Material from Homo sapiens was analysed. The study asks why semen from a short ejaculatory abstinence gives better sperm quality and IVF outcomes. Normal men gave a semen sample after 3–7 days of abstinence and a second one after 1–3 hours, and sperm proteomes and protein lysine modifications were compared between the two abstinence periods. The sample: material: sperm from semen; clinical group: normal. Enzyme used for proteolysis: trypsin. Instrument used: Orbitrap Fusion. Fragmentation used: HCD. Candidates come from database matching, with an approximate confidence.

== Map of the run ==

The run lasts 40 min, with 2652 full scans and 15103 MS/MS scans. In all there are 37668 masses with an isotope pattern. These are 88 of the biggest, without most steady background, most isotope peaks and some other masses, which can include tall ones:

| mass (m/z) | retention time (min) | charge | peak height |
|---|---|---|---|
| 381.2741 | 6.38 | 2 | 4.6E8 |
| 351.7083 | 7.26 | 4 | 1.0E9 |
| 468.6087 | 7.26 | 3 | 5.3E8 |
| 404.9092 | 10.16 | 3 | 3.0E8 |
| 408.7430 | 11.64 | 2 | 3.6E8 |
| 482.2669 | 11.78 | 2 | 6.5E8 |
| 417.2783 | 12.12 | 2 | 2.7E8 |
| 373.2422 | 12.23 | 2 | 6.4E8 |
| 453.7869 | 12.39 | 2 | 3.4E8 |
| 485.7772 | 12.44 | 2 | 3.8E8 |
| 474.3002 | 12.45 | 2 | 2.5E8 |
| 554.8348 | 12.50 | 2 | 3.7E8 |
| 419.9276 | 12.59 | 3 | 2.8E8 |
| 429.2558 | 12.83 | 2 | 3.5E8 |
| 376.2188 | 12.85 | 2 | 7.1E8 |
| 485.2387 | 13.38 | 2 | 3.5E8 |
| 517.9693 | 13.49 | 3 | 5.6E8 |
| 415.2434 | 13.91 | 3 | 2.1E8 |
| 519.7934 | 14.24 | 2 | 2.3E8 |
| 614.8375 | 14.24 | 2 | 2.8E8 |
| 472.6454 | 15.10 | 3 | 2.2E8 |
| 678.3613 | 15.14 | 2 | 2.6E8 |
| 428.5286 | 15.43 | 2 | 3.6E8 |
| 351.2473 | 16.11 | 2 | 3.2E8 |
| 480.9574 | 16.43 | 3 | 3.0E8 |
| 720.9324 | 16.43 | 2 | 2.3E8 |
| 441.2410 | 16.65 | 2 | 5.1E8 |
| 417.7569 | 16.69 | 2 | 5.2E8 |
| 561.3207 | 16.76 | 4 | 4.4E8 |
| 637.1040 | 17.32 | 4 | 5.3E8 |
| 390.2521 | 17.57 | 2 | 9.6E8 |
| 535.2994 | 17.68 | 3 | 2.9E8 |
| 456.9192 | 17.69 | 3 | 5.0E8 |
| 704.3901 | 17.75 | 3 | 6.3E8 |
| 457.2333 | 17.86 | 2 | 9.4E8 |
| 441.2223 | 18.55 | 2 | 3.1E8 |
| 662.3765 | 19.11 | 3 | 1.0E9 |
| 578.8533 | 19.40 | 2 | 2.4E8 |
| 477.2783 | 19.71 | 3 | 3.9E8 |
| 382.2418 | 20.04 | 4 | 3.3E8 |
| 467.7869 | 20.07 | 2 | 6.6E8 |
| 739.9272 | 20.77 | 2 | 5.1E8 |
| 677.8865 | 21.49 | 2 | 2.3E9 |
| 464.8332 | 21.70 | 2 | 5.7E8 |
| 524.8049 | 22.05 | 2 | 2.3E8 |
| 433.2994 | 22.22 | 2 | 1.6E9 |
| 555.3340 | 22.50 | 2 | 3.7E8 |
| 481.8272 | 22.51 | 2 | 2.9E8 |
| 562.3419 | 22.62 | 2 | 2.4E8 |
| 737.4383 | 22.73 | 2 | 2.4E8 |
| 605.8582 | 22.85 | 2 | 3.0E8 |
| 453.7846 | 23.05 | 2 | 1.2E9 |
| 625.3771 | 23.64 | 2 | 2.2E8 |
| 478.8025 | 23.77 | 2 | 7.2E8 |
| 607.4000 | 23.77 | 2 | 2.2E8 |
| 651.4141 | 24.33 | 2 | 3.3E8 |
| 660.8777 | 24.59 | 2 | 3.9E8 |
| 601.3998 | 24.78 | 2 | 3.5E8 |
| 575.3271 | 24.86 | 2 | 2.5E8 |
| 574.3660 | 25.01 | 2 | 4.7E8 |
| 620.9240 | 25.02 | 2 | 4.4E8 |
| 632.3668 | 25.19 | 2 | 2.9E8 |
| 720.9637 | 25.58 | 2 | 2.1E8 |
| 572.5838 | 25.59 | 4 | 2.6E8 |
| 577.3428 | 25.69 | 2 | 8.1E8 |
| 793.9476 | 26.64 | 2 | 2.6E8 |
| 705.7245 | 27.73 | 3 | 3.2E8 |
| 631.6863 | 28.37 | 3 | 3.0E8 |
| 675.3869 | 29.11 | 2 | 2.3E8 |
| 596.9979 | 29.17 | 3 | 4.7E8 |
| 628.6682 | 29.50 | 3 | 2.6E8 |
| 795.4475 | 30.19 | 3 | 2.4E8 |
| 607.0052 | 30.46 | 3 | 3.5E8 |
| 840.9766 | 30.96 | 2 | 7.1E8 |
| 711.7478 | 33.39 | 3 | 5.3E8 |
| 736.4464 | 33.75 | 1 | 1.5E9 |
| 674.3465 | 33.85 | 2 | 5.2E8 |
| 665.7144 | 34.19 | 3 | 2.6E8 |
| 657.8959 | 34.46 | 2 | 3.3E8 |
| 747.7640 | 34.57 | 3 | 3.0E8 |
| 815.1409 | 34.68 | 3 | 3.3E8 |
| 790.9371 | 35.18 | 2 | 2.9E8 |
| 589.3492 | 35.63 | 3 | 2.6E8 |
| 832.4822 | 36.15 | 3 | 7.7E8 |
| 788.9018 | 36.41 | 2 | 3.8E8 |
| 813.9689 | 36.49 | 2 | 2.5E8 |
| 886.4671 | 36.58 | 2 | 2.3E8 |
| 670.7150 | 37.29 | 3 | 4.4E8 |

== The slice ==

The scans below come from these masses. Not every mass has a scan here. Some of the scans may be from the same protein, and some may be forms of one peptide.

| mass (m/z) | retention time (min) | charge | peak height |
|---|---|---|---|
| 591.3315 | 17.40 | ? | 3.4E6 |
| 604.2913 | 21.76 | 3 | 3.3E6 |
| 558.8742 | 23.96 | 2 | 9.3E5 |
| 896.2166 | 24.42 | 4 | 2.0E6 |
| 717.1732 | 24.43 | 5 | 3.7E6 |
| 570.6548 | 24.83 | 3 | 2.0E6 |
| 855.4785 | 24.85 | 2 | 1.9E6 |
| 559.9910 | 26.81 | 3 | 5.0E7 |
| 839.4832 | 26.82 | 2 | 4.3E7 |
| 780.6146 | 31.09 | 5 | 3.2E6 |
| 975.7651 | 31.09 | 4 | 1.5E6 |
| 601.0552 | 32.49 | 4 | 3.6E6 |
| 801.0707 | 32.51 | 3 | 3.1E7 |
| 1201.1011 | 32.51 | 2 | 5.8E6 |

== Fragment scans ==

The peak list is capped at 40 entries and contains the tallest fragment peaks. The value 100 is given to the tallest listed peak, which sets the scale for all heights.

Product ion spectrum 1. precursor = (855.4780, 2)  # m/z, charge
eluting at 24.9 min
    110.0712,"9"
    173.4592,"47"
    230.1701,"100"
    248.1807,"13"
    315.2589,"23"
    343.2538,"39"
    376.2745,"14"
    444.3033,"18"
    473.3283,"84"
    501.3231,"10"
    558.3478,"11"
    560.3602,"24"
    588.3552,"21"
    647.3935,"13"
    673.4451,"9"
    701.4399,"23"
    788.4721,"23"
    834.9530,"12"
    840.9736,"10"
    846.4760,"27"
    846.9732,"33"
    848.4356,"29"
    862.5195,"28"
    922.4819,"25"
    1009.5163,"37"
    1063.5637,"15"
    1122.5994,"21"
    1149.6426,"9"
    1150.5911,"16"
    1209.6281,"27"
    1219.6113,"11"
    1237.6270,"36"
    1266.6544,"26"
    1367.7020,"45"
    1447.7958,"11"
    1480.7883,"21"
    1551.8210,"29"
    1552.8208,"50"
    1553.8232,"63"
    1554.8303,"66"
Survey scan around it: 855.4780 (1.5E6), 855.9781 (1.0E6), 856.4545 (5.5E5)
Interpreted peaks:
  230.1701 intact tag
  315.2589 a1
  343.2538 b1
  376.2745 y1
  444.3033 b2
  473.3283 y2
  501.3231 b3
  560.3602 y3
  588.3552 b4
  647.3935 y4
  673.4451 a5
  701.4399 b5
  788.4721 b6
  846.4760 prec-18^2
  846.9732 prec-18^2+i
  848.4356 y5-17
  922.4819 y6
  1009.5163 y7
  1063.5637 b8
  1122.5994 y8
  1150.5911 b9
  1209.6281 y9
  1219.6113 b10-18
  1237.6270 b10
  1266.6544 y10
  1367.7020 y11
Assignment: [+229.1629]-LTGSLSGW[+31.9898]SSPK[+229.1629] (fairly confident)
From: Aconitate hydratase, mitochondrial (ACO2, Q99798)

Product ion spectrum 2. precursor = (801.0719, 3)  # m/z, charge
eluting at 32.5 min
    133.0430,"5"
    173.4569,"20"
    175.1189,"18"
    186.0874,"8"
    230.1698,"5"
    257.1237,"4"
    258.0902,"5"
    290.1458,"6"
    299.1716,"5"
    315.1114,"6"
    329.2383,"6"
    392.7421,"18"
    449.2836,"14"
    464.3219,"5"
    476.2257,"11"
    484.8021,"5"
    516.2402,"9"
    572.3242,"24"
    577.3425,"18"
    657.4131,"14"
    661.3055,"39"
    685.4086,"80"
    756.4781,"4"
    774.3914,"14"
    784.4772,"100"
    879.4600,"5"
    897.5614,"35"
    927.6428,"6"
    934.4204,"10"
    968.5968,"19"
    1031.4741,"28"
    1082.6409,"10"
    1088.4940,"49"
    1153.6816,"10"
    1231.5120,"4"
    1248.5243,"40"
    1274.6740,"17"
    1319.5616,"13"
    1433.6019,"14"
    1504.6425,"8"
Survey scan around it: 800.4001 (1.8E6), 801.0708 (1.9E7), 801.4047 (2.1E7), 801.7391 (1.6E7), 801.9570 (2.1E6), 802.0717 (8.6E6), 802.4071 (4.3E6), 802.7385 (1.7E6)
Interpreted peaks:
  133.0430 immonium C(cam)
  175.1189 y1
  186.0874 internal-AN
  230.1698 intact tag
  257.1237 internal-ANA
  258.0902 internal-PC[+57.0215]
  290.1458 y2
  299.1716 internal-LAN
  315.1114 internal-C[+57.0215]GP
  476.2257 y3
  516.2402 y8^2
  572.3242 b4
  657.4131 a5
  661.3055 y5
  685.4086 b5
  756.4781 a6
  774.3914 y6
  784.4772 b6
  897.5614 b7
  934.4204 y7
  968.5968 b8
  1031.4741 y8
  1082.6409 b9
  1088.4940 y9
  1153.6816 b10
  1248.5243 y10
  1319.5616 y11
  1433.6019 y12
  1504.6425 y13
Assignment: [+229.1629]-DLGGIVLANAC[+57.0215]GPC[+57.0215]IGQWDR (confident)
From: Aconitate hydratase, mitochondrial (ACO2, Q99798)

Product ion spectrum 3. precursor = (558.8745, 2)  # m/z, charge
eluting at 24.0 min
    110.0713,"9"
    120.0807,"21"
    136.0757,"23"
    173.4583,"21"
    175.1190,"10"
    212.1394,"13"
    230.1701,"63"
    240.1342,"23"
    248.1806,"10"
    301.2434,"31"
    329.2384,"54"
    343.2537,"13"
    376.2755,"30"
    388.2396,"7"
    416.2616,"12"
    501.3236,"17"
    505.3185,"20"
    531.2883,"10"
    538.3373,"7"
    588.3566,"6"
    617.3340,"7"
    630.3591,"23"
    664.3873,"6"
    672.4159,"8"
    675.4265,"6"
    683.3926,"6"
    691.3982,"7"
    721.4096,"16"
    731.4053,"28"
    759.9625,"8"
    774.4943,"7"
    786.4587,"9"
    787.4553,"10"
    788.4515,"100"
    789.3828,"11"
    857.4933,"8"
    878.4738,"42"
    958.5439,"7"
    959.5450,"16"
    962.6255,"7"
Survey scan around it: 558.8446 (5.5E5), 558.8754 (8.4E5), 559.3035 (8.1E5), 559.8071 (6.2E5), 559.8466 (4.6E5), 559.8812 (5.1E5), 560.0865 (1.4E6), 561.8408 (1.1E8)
Interpreted peaks: none
Assignment: none found

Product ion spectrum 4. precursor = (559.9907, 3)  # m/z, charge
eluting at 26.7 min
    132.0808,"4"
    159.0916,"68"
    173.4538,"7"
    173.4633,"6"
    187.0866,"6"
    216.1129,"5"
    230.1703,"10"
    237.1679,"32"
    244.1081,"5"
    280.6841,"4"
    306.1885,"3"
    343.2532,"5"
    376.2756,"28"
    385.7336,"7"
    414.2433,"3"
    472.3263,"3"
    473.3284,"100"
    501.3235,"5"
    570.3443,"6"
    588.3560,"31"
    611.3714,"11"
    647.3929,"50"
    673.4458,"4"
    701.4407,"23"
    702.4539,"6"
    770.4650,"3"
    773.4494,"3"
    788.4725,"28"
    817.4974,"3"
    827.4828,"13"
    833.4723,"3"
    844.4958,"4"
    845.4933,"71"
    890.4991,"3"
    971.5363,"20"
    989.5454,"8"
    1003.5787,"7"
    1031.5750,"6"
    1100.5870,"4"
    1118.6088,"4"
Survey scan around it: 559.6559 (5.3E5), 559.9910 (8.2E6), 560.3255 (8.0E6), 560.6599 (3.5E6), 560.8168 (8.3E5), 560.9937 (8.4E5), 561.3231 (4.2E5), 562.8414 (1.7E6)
Compared with scan 1, this peptide measures about 31.99 Da lighter. Recurring here: scan 1's b1, b3, b4, b5, b6, y1, y2 and y4. Moved by the same mass: that scan's b8 to 1031.5750, b9 to 1118.6088, y6 to 890.4991.
Interpreted peaks:
  159.0916 immonium W
  216.1129 internal-GW-28
  230.1703 intact tag
  237.1679 y2^2
  244.1081 internal-GW
  280.6841 y3^2
  343.2532 b1
  376.2756 y1
  473.3284 y2
  501.3235 b3
  570.3443 b4-18
  588.3560 b4
  647.3929 y4
  673.4458 a5
  701.4407 b5
  770.4650 b6-18
  788.4725 b6
  817.4974 a7
  827.4828 b7-18
  833.4723 y5
  845.4933 b7
  890.4991 y6
  1003.5787 a8
  1031.5750 b8
  1100.5870 b9-18
  1118.6088 b9
Assignment: [+229.1629]-LTGSLSGWSSPK[+229.1629] (confident)
From: Aconitate hydratase, mitochondrial (ACO2, Q99798)

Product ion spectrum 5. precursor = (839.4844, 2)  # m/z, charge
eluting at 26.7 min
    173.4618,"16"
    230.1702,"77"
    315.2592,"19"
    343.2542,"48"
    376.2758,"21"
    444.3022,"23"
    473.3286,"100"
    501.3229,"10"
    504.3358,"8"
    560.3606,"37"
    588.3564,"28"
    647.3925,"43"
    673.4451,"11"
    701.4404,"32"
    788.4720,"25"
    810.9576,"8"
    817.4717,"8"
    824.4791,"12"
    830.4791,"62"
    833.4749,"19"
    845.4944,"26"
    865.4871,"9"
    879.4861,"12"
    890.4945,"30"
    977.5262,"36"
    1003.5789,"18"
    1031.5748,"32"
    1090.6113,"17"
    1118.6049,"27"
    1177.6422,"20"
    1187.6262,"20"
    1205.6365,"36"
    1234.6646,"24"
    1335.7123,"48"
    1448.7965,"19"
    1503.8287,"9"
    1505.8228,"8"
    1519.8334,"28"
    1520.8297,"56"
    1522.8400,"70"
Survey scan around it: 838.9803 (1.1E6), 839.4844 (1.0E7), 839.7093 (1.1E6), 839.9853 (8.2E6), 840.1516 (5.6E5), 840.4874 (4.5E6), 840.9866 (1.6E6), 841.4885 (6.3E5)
Same neutral mass as scan 4, at another charge and at about the same time. Recurring here: that scan's b7, b8, b9, y1, y2, y4, y5 and y6.
Interpreted peaks:
  230.1702 intact tag
  315.2592 a1
  343.2542 b1
  376.2758 y1
  444.3022 b2
  473.3286 y2
  501.3229 b3
  560.3606 y3
  588.3564 b4
  647.3925 y4
  673.4451 a5
  701.4404 b5
  788.4720 b6
  830.4791 prec-18^2
  833.4749 y5
  845.4944 b7
  890.4945 y6
  977.5262 y7
  1003.5789 a8
  1031.5748 b8
  1090.6113 y8
  1118.6049 b9
  1177.6422 y9
  1187.6262 b10-18
  1205.6365 b10
  1234.6646 y10
  1335.7123 y11
Assignment: [+229.1629]-LTGSLSGWSSPK[+229.1629] (confident)
From: Aconitate hydratase, mitochondrial (ACO2, Q99798)

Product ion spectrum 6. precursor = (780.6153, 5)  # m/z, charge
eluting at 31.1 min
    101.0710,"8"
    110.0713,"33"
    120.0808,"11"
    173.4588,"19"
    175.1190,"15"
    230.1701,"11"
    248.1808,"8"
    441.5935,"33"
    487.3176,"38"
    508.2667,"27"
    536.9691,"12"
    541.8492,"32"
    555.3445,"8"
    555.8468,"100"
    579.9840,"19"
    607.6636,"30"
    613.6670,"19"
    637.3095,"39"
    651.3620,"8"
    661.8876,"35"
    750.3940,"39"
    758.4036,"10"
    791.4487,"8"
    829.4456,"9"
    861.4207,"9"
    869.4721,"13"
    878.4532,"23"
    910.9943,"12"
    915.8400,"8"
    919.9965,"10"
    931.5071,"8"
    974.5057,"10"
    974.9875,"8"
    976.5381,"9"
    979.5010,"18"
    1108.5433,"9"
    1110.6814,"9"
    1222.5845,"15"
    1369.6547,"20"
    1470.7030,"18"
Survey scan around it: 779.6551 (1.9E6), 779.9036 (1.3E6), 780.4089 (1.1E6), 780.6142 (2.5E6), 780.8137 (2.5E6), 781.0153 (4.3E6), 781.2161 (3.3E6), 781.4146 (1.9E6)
Interpreted peaks:
  101.0710 immonium Q
  110.0713 immonium H
  120.0808 immonium F
  175.1190 y1
  230.1701 intact tag
  441.5935 b7^3
  487.3176 b4^2
  508.2667 y3
  536.9691 b10^3
  555.8468 b5^2
  579.9840 b11^3
  613.6670 b12^3
  637.3095 y4
  651.3620 b13^3
  661.8876 b7^2
  750.3940 y5
  869.4721 b11^2
  878.4532 y6
  910.9943 b12-18^2
  919.9965 b12^2
  976.5381 b13^2
  979.5010 y7
  1108.5433 y8
  1110.6814 b5
  1222.5845 y9
  1369.6547 y10
  1470.7030 y11
Assignment: [+229.1629]-C[+57.0215]IIK[+229.1629]HPN[+0.9840]GTQETILLNHTFNETQIEWFR (confident)
From: Aconitate hydratase, mitochondrial (ACO2, Q99798)

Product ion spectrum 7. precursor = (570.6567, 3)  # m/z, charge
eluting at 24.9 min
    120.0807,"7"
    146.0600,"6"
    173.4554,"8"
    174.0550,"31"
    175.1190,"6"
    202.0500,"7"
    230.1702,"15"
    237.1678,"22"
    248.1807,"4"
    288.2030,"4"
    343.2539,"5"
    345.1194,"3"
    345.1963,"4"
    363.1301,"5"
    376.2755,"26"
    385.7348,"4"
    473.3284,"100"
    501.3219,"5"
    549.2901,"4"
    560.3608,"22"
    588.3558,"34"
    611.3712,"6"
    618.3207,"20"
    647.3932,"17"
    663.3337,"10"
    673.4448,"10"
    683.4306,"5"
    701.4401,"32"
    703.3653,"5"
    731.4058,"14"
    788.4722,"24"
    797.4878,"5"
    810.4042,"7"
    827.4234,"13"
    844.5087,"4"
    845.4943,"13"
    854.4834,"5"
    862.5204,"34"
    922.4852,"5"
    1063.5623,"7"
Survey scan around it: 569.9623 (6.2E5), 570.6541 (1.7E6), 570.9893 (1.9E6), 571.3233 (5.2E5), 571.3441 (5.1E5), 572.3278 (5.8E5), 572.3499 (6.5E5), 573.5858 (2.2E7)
The same neutral mass as scan 1, at another charge and at about the same time. Recurring here: that scan's b5, b6, b8, y1, y2, y3, y4 and y6.
Interpreted peaks:
  230.1702 intact tag
  237.1678 y2^2
  343.2539 b1
  345.1194 internal-SGW[+31.9898]-18
  363.1301 internal-SGW[+31.9898]
  376.2755 y1
  473.3284 y2
  501.3219 b3
  560.3608 y3
  588.3558 b4
  647.3932 y4
  673.4448 a5
  683.4306 b5-18
  701.4401 b5
  788.4722 b6
  845.4943 b7
  922.4852 y6
  1063.5623 b8
Assignment: [+229.1629]-LTGSLSGW[+31.9898]SSPK[+229.1629] (fairly confident)
From: Aconitate hydratase, mitochondrial (ACO2, Q99798)

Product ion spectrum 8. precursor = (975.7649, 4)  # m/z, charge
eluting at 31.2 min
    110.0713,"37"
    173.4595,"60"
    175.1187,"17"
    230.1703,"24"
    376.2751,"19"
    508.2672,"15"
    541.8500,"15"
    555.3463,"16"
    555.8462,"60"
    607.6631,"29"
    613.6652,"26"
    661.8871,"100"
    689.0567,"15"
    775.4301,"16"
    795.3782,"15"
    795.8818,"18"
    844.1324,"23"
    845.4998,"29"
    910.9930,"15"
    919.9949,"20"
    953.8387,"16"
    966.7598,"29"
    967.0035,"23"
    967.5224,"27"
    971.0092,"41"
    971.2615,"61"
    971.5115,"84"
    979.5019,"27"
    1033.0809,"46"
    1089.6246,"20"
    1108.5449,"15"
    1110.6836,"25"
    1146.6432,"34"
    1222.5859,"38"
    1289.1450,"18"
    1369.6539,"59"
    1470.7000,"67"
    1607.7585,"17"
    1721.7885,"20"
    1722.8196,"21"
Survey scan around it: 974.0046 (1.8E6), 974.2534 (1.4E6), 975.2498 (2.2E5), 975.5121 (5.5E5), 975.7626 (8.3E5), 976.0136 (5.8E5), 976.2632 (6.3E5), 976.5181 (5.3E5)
Interpreted peaks:
  110.0713 immonium H
  175.1187 y1
  230.1703 intact tag
  508.2672 y3
  555.8462 b5^2
  613.6652 b12^3
  661.8871 b7^2
  689.0567 b14^3
  795.3782 y12-18^2
  795.8818 y12-18^2+i
  844.1324 b18^3
  910.9930 b12-18^2
  919.9949 b12^2
  971.0092 prec-18^4
  971.2615 prec-17^4
  971.5115 prec-17^4+i
  979.5019 y7
  1033.0809 b14^2
  1089.6246 b15^2
  1108.5449 y8
  1110.6836 b5
  1146.6432 b16^2
  1222.5859 y9
  1289.1450 y21^2
  1369.6539 y10
  1470.7000 y11
  1607.7585 y12
  1721.7885 y13
Assignment: [+229.1629]-C[+57.0215]IIK[+229.1629]HPN[+0.9840]GTQETILLNHTFNETQIEWFR via the M+1 peak (fairly confident)
From: Aconitate hydratase, mitochondrial (ACO2, Q99798)

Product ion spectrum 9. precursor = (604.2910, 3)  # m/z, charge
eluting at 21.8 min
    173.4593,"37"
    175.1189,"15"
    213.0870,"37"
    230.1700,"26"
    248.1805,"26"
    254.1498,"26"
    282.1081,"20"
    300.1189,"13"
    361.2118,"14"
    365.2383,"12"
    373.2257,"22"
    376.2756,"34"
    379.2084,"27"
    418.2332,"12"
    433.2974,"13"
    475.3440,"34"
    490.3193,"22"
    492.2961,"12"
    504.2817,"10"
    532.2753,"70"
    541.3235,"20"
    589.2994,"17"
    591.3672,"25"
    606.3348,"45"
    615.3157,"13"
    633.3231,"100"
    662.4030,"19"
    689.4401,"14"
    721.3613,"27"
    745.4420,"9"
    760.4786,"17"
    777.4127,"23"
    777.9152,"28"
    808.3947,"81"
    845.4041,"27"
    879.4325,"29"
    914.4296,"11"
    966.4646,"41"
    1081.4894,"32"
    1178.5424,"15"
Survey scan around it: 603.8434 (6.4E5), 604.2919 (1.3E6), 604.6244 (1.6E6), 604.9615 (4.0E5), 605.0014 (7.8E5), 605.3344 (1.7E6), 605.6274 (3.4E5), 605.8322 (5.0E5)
Interpreted peaks:
  175.1189 y1
  213.0870 internal-PD
  230.1700 intact tag
  282.1081 internal-PDS-18
  300.1189 internal-PDS
  361.2118 b1
  379.2084 y3
  418.2332 b2
  492.2961 y4
  504.2817 a3
  532.2753 b3
  606.3348 y5
  615.3157 b4-18
  633.3231 b4
  721.3613 y6
  808.3947 y7
  845.4041 b6
  879.4325 y8
  914.4296 b7-18
  966.4646 y9
  1081.4894 y10
  1178.5424 y11
Assignment: [+229.1629]-MGNTPDSASDNLGFR (confident)
From: Inactive C-alpha-formylglycine-generating enzyme 2 (SUMF2, Q8NBJ7)

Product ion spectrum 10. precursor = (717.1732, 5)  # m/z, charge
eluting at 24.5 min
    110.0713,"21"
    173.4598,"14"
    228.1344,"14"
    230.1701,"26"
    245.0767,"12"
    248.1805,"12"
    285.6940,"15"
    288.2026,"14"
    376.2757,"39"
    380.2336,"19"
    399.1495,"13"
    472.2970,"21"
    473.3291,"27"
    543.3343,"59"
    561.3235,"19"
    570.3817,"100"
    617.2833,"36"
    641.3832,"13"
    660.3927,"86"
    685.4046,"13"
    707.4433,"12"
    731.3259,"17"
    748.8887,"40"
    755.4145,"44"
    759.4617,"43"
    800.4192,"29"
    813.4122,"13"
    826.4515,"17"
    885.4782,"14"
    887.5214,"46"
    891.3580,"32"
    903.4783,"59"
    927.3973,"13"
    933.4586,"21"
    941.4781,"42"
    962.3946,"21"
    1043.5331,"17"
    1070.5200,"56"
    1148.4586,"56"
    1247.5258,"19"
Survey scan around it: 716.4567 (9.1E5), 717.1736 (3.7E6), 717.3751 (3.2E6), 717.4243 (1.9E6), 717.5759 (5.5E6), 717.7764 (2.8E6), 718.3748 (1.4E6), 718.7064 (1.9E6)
Interpreted peaks:
  110.0713 immonium H
  230.1701 intact tag
  245.0767 internal-DE
  285.6940 y3^2
  376.2757 y1
  399.1495 internal-PDAD
  472.2970 b2
  473.3291 y2
  543.3343 b3
  570.3817 y3
  641.3832 internal-PK[+229.1629]GE
  707.4433 y4
  748.8887 y11^2
  755.4145 b5
  800.4192 y17^3
  826.4515 b6
  903.4783 internal-PK[+229.1629]GEFD
  941.4781 b7
  1043.5331 b15^2
  1070.5200 b8
Assignment: [+229.1629]-LEAPDADELPK[+229.1629]GEFDPGQDTYQHPPK[+229.1629] (fairly confident)
From: Aconitate hydratase, mitochondrial (ACO2, Q99798)

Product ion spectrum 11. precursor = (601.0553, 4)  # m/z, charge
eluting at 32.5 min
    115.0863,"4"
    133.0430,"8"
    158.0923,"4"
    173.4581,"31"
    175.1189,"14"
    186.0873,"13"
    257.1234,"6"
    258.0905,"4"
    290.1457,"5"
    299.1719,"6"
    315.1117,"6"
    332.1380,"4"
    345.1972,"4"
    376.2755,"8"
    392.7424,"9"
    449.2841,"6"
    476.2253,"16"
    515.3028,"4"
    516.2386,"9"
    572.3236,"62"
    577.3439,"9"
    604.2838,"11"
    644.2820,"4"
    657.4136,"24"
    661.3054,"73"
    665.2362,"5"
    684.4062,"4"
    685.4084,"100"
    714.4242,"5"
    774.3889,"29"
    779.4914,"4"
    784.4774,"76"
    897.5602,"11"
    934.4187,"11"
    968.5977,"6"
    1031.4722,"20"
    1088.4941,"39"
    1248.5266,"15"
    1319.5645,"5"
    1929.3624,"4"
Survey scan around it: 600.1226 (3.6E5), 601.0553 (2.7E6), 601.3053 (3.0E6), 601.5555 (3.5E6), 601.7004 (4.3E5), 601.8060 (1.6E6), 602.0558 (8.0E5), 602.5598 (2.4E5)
Same neutral mass as scan 2, in a different charge state and at about the same time. The peaks in common include that scan's y5, y6, y7, y8, y8^2, y9, y10 and y11.
Interpreted peaks:
  133.0430 immonium C(cam)
  158.0923 y1-17
  175.1189 y1
  186.0873 internal-AN
  257.1234 internal-ANA
  258.0905 internal-PC[+57.0215]
  290.1457 y2
  299.1719 internal-LAN
  315.1117 internal-C[+57.0215]GP
  345.1972 b1
  476.2253 y3
  515.3028 b3
  516.2386 y8^2
  572.3236 b4
  604.2838 y4
  644.2820 y5-17
  657.4136 a5
  661.3054 y5
  685.4084 b5
  774.3889 y6
  784.4774 b6
  897.5602 b7
  934.4187 y7
  968.5977 b8
  1031.4722 y8
  1088.4941 y9
  1248.5266 y10
  1319.5645 y11
Assignment: [+229.1629]-DLGGIVLANAC[+57.0215]GPC[+57.0215]IGQWDR (confident)
From: Aconitate hydratase, mitochondrial (ACO2, Q99798)

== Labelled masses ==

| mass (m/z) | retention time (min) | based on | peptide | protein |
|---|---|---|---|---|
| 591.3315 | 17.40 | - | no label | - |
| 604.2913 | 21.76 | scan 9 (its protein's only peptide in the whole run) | [+229.1629]-MGNTPDSASDNLGFR | SUMF2 (rests on one peptide) |
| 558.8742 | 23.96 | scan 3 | no label | - |
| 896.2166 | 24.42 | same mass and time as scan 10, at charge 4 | [+229.1629]-LEAPDADELPK[+229.1629]GEFDPGQDTYQHPPK[+229.1629] | ACO2 |
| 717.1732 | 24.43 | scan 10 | [+229.1629]-LEAPDADELPK[+229.1629]GEFDPGQDTYQHPPK[+229.1629] | ACO2 |
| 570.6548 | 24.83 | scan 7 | [+229.1629]-LTGSLSGW[+31.9898]SSPK[+229.1629] | ACO2 |
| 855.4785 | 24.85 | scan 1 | [+229.1629]-LTGSLSGW[+31.9898]SSPK[+229.1629] | ACO2 |
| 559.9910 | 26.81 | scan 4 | [+229.1629]-LTGSLSGWSSPK[+229.1629] | ACO2 |
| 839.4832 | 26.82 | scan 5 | [+229.1629]-LTGSLSGWSSPK[+229.1629] | ACO2 |
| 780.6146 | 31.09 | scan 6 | [+229.1629]-C[+57.0215]IIK[+229.1629]HPN[+0.9840]GTQETILLNHTFNETQIEWFR | ACO2 |
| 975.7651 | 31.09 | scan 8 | [+229.1629]-C[+57.0215]IIK[+229.1629]HPN[+0.9840]GTQETILLNHTFNETQIEWFR via the M+1 peak | ACO2 |
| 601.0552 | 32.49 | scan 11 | [+229.1629]-DLGGIVLANAC[+57.0215]GPC[+57.0215]IGQWDR | ACO2 |
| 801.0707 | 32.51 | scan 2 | [+229.1629]-DLGGIVLANAC[+57.0215]GPC[+57.0215]IGQWDR | ACO2 |
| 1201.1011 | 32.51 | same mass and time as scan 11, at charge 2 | [+229.1629]-DLGGIVLANAC[+57.0215]GPC[+57.0215]IGQWDR | ACO2 |

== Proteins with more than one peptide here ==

- Scans 1, 2, 4, 5, 6, 7, 8, 10 and 11: 4 peptides of Aconitate hydratase, mitochondrial (ACO2, Q99798). These scans cover residues 234-245, 438-457, 524-549 and 740-767 of its 780 residues.